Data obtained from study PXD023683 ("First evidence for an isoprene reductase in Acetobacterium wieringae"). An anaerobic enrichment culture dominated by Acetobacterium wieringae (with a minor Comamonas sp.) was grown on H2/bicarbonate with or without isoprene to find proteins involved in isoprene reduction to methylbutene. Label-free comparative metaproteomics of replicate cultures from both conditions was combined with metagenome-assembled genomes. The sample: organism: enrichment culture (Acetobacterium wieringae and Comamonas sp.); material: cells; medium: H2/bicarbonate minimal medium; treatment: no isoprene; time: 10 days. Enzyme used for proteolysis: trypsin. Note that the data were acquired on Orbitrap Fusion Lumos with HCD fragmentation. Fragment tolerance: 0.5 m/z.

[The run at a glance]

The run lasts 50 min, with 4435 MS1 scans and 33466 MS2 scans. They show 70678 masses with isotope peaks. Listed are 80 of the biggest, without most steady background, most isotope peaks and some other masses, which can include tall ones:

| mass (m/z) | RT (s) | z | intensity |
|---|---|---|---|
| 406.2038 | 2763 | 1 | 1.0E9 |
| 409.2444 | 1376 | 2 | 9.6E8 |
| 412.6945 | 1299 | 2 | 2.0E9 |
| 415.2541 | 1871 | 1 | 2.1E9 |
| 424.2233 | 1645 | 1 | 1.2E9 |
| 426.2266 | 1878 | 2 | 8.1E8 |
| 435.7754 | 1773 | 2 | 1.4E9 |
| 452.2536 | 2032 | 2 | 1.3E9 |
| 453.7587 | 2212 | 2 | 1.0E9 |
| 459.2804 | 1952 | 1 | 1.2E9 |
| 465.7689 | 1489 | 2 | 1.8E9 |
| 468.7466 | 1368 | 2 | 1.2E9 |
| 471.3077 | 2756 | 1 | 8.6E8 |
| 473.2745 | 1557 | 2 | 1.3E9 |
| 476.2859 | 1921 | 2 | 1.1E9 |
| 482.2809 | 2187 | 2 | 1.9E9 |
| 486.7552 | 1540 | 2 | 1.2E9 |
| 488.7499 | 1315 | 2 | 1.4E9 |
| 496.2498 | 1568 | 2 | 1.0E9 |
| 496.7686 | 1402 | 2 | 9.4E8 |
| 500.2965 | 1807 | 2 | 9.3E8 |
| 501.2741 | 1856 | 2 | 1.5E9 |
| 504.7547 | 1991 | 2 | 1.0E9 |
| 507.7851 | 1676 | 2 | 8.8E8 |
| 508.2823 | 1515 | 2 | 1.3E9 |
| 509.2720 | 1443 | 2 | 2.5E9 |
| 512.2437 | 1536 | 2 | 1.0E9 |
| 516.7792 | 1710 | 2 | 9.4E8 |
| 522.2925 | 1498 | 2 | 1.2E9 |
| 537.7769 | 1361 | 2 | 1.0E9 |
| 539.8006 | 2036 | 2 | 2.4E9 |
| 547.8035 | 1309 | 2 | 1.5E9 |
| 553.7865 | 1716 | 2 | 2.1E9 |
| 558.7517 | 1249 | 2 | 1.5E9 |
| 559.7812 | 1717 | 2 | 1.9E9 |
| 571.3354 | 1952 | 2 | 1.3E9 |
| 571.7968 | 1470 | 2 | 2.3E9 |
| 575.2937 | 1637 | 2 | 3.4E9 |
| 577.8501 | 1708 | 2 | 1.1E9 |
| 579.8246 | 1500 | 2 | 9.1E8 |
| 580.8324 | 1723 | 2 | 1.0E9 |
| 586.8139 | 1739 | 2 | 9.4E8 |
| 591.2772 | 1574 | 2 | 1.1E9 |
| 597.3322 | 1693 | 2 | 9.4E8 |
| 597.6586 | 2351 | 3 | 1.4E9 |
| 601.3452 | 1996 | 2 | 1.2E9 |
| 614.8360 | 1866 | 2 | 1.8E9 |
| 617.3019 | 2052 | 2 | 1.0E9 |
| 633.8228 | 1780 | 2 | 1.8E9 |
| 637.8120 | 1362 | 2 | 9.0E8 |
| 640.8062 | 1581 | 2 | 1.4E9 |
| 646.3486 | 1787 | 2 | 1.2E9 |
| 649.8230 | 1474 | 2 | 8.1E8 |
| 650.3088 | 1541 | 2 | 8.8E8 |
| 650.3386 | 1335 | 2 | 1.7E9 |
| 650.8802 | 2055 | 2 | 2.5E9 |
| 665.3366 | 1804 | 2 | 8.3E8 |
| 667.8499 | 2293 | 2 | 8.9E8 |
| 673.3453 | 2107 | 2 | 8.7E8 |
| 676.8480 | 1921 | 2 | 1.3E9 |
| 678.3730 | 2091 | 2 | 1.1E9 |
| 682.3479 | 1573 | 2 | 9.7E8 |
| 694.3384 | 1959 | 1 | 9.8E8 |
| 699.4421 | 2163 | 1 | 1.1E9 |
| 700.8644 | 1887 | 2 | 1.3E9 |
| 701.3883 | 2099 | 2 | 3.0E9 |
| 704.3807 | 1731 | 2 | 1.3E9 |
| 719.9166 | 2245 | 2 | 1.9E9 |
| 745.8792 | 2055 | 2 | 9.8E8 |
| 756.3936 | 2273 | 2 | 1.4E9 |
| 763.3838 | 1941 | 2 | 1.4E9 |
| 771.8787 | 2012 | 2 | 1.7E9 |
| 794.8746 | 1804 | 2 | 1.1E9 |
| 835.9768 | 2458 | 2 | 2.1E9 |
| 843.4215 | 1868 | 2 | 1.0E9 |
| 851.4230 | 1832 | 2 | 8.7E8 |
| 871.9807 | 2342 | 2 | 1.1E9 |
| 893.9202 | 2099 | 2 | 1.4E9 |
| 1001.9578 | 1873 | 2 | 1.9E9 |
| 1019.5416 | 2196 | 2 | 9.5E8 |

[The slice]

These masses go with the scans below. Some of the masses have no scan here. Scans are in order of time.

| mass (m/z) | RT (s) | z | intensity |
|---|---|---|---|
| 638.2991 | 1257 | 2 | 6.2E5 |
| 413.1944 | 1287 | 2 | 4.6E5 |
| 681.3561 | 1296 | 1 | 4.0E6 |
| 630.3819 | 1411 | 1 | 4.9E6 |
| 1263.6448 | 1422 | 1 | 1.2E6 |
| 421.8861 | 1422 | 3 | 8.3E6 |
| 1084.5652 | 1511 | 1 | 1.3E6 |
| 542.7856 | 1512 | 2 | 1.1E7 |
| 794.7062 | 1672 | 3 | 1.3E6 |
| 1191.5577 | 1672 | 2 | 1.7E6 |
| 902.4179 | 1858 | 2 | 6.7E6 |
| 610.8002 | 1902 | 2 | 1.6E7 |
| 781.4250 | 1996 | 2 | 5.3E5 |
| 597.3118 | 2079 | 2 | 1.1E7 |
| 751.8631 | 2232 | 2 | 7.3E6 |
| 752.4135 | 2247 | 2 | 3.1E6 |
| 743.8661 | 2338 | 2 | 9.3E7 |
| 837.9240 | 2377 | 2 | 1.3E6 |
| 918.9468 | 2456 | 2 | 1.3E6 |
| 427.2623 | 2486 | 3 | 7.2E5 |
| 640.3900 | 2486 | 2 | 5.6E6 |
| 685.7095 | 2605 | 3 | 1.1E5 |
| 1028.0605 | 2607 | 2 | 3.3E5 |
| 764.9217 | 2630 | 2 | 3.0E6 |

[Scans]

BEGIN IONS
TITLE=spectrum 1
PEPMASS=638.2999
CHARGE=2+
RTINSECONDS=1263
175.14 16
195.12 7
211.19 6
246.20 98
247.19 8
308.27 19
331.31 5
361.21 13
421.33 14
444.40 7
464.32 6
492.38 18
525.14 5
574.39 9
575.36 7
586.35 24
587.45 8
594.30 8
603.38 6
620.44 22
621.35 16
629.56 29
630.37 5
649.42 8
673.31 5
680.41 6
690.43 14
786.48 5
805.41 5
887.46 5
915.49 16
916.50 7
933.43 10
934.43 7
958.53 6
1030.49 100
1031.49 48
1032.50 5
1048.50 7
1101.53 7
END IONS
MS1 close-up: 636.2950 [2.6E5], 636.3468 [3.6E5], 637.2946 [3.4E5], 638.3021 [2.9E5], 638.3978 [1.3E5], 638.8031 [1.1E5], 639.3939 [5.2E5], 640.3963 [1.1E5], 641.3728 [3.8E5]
Candidates, best first:
* ARNEDSIEN[Deamidated]AR: 0.99
Assignments: {"b9": 1030.49, "y2": 246.20, "b9 M+1": 1031.49, "precursor-H2O²⁺": 629.56, "b5 or y5-NH3": 586.35, "b8": 915.49, "y1": 175.14, "y6": 690.43, "y3": 361.21, "y9": 1048.50, "b10": 1101.53, "y5": 603.38, "b2-NH3": 211.19, "y7": 805.41, "b7": 786.48, "a8": 887.46}

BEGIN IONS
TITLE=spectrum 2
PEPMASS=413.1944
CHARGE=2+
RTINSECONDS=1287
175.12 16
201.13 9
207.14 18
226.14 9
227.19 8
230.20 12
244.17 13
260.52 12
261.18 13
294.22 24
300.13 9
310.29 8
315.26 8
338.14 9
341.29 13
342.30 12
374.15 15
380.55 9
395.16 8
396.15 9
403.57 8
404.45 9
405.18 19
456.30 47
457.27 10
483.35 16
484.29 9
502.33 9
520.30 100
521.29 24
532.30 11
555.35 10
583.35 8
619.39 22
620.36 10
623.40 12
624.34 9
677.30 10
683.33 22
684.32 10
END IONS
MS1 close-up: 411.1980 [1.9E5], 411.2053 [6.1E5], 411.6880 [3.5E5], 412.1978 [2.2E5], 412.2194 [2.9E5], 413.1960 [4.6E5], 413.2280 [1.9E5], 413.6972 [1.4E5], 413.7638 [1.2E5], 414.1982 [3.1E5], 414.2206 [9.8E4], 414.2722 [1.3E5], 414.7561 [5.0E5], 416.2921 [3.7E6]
Candidates, best first:
* AAYPEM[Oxidation]K: 0.65
* something unlisted: 0.35
Assignments: {"y4": 520.30, "y2": 294.22, "y4 M+1": 521.29, "y5": 683.33, "b5": 532.30, "y5 M+1": 684.32, "precursor-H2O²⁺": 404.45}

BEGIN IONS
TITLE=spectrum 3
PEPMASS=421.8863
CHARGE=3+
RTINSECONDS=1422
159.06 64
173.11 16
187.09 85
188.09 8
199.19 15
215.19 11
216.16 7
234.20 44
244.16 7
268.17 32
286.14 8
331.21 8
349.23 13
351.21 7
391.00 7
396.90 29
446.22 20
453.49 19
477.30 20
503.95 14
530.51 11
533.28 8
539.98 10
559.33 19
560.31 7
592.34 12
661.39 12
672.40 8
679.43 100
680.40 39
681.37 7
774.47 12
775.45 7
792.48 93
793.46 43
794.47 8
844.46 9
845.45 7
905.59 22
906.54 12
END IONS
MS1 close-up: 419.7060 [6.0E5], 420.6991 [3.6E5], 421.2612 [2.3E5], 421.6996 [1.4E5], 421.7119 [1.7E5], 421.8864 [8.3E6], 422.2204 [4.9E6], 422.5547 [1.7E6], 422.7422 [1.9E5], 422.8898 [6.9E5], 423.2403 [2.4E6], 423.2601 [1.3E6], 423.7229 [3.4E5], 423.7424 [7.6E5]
Candidates, best first:
* GEATIISDKDSK: 0.99
Assignments: {"y6": 679.43, "y7": 792.48, "b2": 187.09, "a2": 159.06, "y2": 234.20, "y7 M+1": 793.46, "y6 M+1": 680.40, "y7²⁺": 396.90, "y8": 905.59, "y4": 477.30, "b11²⁺": 559.33, "y8²⁺": 453.49, "y9²⁺": 503.95, "y3": 349.23, "y8 M+1": 906.54, "y5": 592.34, "y7-H2O": 774.47, "y6-H2O": 661.39, "y10-H2O²⁺": 530.51, "b7": 672.40}

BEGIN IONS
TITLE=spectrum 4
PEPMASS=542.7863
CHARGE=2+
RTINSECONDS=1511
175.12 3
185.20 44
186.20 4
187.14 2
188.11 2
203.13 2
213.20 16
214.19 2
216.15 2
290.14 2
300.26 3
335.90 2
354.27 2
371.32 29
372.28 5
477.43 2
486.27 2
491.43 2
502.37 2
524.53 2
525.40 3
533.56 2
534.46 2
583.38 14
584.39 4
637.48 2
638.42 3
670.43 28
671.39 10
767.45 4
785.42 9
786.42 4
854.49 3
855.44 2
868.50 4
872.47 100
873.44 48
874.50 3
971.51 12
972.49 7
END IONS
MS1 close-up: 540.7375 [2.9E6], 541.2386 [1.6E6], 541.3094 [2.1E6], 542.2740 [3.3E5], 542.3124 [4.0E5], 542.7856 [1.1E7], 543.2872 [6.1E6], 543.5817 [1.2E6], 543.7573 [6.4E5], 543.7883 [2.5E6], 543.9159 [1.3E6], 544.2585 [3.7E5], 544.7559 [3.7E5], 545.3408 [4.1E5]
Candidates, best first:
* IVSDSPDPVR: 0.99
Assignments: {"y8": 872.47, "y8 M+1": 873.44, "a2": 185.20, "y3": 371.32, "y6": 670.43, "b2": 213.20, "y5": 583.38, "y9": 971.51, "y6 M+1": 671.39, "y7": 785.42, "y9 M+1": 972.49, "y3 M+1": 372.28, "y5 M+1": 584.39, "y7 M+1": 786.42, "y7-H2O": 767.45, "y8-H2O": 854.49, "b3": 300.26, "y1": 175.12, "y9-H2O²⁺": 477.43, "b5": 502.37}

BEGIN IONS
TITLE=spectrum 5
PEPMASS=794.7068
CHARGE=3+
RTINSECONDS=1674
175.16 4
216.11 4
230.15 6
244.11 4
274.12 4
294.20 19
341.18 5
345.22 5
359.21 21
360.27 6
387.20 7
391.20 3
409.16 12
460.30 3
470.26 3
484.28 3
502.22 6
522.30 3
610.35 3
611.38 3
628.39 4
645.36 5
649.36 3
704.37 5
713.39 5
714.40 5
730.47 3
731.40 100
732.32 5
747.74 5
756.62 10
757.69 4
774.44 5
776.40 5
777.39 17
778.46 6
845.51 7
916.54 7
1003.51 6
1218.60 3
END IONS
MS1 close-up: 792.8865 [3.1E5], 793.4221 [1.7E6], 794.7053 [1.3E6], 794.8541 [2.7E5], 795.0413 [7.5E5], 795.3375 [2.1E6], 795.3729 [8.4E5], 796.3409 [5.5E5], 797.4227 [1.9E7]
Candidates, best first:
* NEPLSENSPPVNTSAAESAQPDK: 0.90
Assignments: {"y3": 359.21, "y15²⁺": 756.62, "y9": 916.54, "y8": 845.51, "y3 M+1": 360.27, "y10": 1003.51, "y6": 645.36, "y7": 774.44, "y6-NH3": 628.39, "a2": 216.11, "y12": 1218.60, "y4-NH3": 470.26}

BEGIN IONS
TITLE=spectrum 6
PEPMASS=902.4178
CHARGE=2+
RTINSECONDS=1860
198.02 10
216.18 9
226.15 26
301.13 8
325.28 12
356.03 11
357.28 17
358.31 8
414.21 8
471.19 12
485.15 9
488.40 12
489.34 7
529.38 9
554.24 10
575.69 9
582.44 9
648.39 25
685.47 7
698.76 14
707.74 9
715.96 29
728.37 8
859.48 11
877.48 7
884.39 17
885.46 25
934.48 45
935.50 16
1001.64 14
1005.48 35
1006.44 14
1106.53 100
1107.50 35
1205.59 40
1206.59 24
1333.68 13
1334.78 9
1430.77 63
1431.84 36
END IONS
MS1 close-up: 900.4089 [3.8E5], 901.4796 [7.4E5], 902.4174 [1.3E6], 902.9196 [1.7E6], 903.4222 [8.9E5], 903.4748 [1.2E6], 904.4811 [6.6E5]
Candidates, best first:
* SATNPQVTAGNDYYFR: 0.99
Assignments: {"y9": 1106.53, "y12": 1430.77, "y7": 934.48, "y10": 1205.59, "y12 M+1": 1431.84, "y8": 1005.48, "y9 M+1": 1107.50, "y12²⁺": 715.96, "y4": 648.39, "y10 M+1": 1206.59, "b4-NH3": 357.28, "y7 M+1": 935.50, "y8 M+1": 1006.44, "y11": 1333.68, "b5": 471.19, "b6-NH3": 582.44, "y11 M+1": 1334.78, "y6": 877.48}

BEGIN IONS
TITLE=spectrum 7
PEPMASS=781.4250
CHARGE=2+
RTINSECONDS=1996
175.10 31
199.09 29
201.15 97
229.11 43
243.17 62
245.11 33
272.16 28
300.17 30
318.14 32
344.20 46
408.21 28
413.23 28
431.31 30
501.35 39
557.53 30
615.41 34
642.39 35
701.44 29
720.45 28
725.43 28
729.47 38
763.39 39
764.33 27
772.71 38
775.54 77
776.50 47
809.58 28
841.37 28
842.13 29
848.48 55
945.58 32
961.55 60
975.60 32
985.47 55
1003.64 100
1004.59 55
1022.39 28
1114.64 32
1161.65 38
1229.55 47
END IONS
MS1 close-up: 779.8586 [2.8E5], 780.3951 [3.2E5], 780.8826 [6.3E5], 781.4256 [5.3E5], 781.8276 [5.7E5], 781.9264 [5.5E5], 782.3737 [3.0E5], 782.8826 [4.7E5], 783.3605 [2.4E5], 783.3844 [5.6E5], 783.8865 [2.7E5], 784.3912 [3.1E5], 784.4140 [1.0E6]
Candidates, best first:
* AVTESLIQTETLTR: 0.90
Assignments: {"y8": 961.55, "y7": 848.48, "y10": 1161.65, "precursor-H2O²⁺": 772.71, "y1": 175.10, "b3": 272.16, "y6": 720.45}

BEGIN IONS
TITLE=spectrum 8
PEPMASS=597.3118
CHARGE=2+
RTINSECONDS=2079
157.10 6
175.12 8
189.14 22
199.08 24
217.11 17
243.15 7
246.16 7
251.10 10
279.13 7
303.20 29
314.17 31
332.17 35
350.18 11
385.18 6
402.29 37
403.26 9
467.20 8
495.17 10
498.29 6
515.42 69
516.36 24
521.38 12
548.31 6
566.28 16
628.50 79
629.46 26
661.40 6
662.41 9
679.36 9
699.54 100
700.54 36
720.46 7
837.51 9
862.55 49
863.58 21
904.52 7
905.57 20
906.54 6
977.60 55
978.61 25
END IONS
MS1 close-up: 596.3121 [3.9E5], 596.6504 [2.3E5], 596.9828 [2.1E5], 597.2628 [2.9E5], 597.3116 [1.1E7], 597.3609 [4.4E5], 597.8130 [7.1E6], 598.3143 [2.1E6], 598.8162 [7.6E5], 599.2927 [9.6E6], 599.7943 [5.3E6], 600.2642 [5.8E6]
Candidates, best first:
* DTDYALLVGAR: 0.99
Assignments: {"y7": 699.54, "y6": 628.50, "y5": 515.42, "y9": 977.60, "y8": 862.55, "y4": 402.29, "y7 M+1": 700.54, "b3": 332.17, "b3-H2O": 314.17, "y3": 303.20, "y6 M+1": 629.46, "y9 M+1": 978.61, "y5 M+1": 516.36, "b2-H2O": 199.08, "a2": 189.14, "y8 M+1": 863.58, "b2": 217.11, "b5": 566.28, "y7²⁺": 350.18, "b4": 495.17, "b6": 679.36, "y4 M+1": 403.26, "a4": 467.20, "y1": 175.12, "y2": 246.16, "y4-NH3": 385.18, "y1-H2O": 157.10, "b6-H2O": 661.40, "y5-NH3": 498.29, "b5-H2O": 548.31}

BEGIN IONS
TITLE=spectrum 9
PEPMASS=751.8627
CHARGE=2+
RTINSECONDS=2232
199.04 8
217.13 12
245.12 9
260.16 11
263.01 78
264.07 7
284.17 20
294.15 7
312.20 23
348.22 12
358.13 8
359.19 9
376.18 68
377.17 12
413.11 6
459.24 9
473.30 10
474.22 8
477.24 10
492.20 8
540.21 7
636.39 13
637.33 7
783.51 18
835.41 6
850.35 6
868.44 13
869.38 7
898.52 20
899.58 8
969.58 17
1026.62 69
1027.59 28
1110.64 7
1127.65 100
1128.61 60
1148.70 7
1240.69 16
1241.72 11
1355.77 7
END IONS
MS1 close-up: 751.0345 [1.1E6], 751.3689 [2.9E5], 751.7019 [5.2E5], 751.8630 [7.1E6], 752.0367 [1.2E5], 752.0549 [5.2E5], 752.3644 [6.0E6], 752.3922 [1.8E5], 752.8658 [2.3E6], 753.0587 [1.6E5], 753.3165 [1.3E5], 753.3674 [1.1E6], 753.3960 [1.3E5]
Candidates, best first:
* M[Oxidation]DITGADFYNVLK: 0.99
Assignments: {"y10": 1127.65, "b2": 263.01, "y9": 1026.62, "b3": 376.18, "y10 M+1": 1128.61, "y9 M+1": 1027.59, "y7": 898.52, "y6": 783.51, "y8": 969.58, "y11": 1240.69, "y5": 636.39, "a3": 348.22, "b3 M+1": 377.17, "y2": 260.16, "y11 M+1": 1241.72, "b4": 477.24, "y4": 473.30, "y3 or b3-NH3": 359.19, "b4-H2O": 459.24, "b2-H2O": 245.12, "b3-H2O": 358.13, "y7 M+1": 899.58, "y12": 1355.77, "y5 M+1": 637.33, "y10-NH3": 1110.64, "b8-NH3": 850.35}

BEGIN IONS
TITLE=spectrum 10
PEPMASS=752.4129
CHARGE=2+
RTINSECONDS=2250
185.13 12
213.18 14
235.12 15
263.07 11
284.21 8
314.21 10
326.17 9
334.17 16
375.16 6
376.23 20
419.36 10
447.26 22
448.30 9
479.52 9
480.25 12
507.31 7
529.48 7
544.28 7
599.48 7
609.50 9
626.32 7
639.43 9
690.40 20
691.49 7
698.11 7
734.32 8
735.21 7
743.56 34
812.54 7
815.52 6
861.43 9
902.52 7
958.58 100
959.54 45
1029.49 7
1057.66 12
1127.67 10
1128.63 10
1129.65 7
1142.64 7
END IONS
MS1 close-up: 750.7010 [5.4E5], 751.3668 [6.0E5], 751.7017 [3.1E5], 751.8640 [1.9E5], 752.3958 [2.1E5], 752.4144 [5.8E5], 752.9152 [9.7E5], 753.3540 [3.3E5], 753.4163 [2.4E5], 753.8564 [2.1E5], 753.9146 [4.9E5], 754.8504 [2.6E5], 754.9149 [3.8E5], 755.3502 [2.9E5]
Candidates, best first:
* LVYAVPGNPLFGEK: 0.99
Assignments: {"y9": 958.58, "y9 M+1": 959.54, "precursor-H2O²⁺": 743.56, "b4": 447.26, "y6": 690.40, "b3": 376.23, "b2": 213.18, "y10": 1057.66, "a2": 185.13, "y4": 480.25, "y11": 1128.63, "a4": 419.36, "b4 M+1": 448.30, "y8": 861.43, "b6-NH3": 626.32, "y6 M+1": 691.49, "y11 M+1": 1129.65, "y10²⁺": 529.48}

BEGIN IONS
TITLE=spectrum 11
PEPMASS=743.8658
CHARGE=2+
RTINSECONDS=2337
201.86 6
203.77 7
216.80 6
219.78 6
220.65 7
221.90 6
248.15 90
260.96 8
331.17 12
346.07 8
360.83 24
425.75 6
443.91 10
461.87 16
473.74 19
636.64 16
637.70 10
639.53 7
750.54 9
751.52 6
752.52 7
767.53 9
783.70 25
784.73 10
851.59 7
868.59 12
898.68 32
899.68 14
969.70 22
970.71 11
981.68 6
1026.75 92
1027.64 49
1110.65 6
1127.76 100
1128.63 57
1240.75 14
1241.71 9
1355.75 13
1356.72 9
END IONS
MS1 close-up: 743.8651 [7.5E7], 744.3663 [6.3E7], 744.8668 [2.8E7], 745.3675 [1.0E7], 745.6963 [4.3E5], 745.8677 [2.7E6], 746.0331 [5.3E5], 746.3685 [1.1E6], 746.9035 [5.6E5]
Compared with scan 9, the neutral mass is about 15.99 Da lighter. Shared peaks include that scan's y5, y6, y7, y8, y9, y10, y11 and y12.
Candidates, best first:
* MDITGADFYNVLK: 0.99
Assignments: {"y10": 1127.76, "y9": 1026.75, "y9 M+1": 1027.64, "y7": 898.68, "y6": 783.70, "y8": 969.70, "y4": 473.74, "y5": 636.64, "y7 M+1": 899.68, "y11": 1240.75, "y12": 1355.75, "y8 M+1": 970.71, "y6 M+1": 784.73, "y12 M+1": 1356.72, "y11 M+1": 1241.71, "b8": 851.59}

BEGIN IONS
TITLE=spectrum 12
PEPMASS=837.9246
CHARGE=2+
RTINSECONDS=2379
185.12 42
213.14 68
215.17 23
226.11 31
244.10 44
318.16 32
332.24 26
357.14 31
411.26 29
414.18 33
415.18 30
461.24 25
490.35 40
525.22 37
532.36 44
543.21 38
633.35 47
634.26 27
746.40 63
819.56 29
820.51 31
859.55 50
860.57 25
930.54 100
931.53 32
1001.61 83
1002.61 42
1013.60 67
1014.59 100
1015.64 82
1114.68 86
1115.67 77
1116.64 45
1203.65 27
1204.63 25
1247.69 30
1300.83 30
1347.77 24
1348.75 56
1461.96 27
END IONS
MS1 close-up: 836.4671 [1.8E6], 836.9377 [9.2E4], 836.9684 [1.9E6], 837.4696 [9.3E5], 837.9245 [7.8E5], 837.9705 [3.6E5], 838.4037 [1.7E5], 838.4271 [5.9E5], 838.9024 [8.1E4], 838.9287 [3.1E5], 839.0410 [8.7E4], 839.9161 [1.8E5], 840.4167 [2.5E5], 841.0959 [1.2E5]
Candidates, best first:
* ENMGELAALLTAEQGK: 0.99
Assignments: {"y9": 930.54, "y11": 1114.68, "y10": 1001.61, "y7": 746.40, "y8": 859.55, "y6": 633.35, "y5": 532.36, "b2": 244.10, "y10 M+1": 1002.61, "b5-H2O": 543.21, "b4-H2O": 414.18, "y9 M+1": 931.53, "b2-H2O": 226.11, "b3-H2O": 357.14, "y13": 1300.83, "y3": 332.24, "y8 M+1": 860.57, "y4": 461.24}

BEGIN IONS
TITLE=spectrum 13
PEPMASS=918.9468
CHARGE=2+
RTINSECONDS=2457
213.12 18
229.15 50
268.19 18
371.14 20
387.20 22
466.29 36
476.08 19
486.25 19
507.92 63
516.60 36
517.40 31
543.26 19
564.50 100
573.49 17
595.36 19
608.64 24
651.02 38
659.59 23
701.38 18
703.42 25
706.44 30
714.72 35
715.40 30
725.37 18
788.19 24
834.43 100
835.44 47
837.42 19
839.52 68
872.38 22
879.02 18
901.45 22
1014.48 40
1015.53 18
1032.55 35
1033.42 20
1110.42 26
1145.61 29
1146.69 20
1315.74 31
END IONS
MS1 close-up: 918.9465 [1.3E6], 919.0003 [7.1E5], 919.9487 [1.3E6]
Candidates, best first:
* MPSAVGYQPTLATEMGAL: 0.90
Assignments: {"b8": 834.43, "b2": 229.15, "b8 M+1": 835.44, "b10-H2O": 1014.48, "b10": 1032.55, "b7": 706.44, "b11": 1145.61, "b4": 387.20, "b11 M+1": 1146.69, "b10 M+1": 1033.42, "b6": 543.26, "b5": 486.25}

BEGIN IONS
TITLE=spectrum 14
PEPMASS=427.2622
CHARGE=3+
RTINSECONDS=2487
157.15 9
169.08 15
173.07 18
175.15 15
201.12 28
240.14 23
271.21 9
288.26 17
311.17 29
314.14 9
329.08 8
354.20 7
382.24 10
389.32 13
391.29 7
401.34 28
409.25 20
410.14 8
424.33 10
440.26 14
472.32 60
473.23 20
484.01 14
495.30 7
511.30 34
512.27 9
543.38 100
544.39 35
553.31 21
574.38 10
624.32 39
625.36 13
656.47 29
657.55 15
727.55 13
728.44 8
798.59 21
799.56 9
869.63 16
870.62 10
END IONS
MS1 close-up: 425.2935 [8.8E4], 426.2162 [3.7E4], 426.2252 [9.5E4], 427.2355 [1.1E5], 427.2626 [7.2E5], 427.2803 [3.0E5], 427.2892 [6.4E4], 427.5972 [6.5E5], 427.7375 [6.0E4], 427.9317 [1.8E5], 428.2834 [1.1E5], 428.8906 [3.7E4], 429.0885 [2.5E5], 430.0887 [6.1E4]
Candidates, best first:
* AEIPAAAIAAIIR: 0.99
Assignments: {"y5": 543.38, "y4": 472.32, "b7": 624.32, "y5 M+1": 544.39, "y6": 656.47, "y3": 401.34, "b2": 201.12, "y8": 798.59, "b6": 553.31, "y4 M+1": 473.23, "a2": 173.07, "y2": 288.26, "y9": 869.63, "y1": 175.15, "y6 M+1": 657.55, "y10²⁺": 484.01, "b10²⁺": 440.26, "y7": 727.55, "b7 M+1": 625.36, "y9 M+1": 870.62, "y8 M+1": 799.56, "y1-H2O": 157.15, "b3": 314.14, "y2-NH3": 271.21, "y6²⁺": 329.08}

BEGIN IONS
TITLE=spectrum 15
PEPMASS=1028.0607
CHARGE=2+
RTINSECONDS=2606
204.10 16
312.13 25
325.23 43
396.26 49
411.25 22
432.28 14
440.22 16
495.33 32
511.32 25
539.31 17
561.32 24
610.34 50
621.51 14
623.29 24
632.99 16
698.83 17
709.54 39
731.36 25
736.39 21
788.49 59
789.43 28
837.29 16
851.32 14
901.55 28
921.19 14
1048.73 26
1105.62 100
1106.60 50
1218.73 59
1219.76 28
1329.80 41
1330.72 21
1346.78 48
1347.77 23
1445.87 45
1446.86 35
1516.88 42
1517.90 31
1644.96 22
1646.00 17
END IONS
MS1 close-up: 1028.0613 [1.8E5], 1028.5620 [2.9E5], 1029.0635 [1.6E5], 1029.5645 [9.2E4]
Candidates, best first:
* VDPVQAVQLGFIGGIEEVGK: 0.99
Assignments: {"y11": 1105.62, "y12": 1218.73, "y8": 788.49, "y11 M+1": 1106.60, "b6": 610.34, "y13": 1346.78, "y14": 1445.87, "y15": 1516.88, "y13-NH3": 1329.80, "b7": 709.54, "y14 M+1": 1446.86, "y15 M+1": 1517.90, "y12 M+1": 1219.76, "y8 M+1": 789.43, "y9": 901.55, "y10": 1048.73, "a5": 511.32, "b3": 312.13, "y7": 731.36, "y5": 561.32, "y13 M+1": 1347.77, "b4": 411.25, "y16": 1644.96, "y13-NH3 M+1": 1330.72, "y16 M+1": 1646.00, "b5": 539.31, "y2": 204.10, "b8": 837.29, "y4": 432.28, "y18²⁺": 921.19}

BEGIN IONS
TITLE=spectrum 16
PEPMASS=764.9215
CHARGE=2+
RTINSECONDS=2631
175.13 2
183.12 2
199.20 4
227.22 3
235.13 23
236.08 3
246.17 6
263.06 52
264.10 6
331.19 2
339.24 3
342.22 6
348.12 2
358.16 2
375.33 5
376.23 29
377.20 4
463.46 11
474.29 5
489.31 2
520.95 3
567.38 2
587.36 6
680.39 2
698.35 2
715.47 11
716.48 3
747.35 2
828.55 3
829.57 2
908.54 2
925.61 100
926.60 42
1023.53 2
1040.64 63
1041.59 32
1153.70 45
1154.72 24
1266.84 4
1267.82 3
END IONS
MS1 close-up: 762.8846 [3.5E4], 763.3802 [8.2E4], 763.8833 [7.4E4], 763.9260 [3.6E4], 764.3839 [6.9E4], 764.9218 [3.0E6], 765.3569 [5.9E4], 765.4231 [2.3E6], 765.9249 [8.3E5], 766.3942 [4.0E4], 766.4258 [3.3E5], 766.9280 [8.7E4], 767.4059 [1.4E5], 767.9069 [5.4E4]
Candidates, best first:
* DFIIDPIQIVEAR: 0.99
Assignments: {"y8": 925.61, "y9": 1040.64, "b2": 263.06, "y10": 1153.70, "y8 M+1": 926.60, "y9 M+1": 1041.59, "b3": 376.23, "b10": 1154.72, "a2": 235.13, "y6": 715.47, "y8²⁺": 463.46, "y2": 246.17, "y5": 587.36, "y4": 474.29, "y3": 375.33, "y11": 1266.84, "b3 M+1": 377.20, "y7": 828.55, "y9²⁺": 520.95, "y6 M+1": 716.48, "y11 M+1": 1267.82, "y8-NH3": 908.54, "b4": 489.31, "y1": 175.13, "a3": 348.12, "y7 M+1": 829.57}

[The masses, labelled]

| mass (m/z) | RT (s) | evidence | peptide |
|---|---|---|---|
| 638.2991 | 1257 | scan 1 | ARNEDSIEN[Deamidated]AR |
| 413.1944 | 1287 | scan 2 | AAYPEM[Oxidation]K (uncertain) |
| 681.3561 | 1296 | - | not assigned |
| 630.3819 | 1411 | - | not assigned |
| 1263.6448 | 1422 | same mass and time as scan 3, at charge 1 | GEATIISDKDSK |
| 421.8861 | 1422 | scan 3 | GEATIISDKDSK |
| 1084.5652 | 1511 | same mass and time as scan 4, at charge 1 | IVSDSPDPVR |
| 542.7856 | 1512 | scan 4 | IVSDSPDPVR |
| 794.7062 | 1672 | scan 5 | NEPLSENSPPVNTSAAESAQPDK |
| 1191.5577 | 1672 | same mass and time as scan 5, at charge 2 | NEPLSENSPPVNTSAAESAQPDK |
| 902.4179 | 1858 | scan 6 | SATNPQVTAGNDYYFR |
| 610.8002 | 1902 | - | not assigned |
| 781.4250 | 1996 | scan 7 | AVTESLIQTETLTR |
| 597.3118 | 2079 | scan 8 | DTDYALLVGAR |
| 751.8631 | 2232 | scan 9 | M[Oxidation]DITGADFYNVLK |
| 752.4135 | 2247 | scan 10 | LVYAVPGNPLFGEK |
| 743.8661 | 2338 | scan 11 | MDITGADFYNVLK |
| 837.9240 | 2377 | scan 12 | ENMGELAALLTAEQGK |
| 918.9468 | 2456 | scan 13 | MPSAVGYQPTLATEMGAL |
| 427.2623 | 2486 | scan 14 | AEIPAAAIAAIIR |
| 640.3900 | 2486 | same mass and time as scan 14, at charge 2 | AEIPAAAIAAIIR |
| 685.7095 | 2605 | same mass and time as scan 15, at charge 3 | VDPVQAVQLGFIGGIEEVGK |
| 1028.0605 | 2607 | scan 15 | VDPVQAVQLGFIGGIEEVGK |
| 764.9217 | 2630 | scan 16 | DFIIDPIQIVEAR |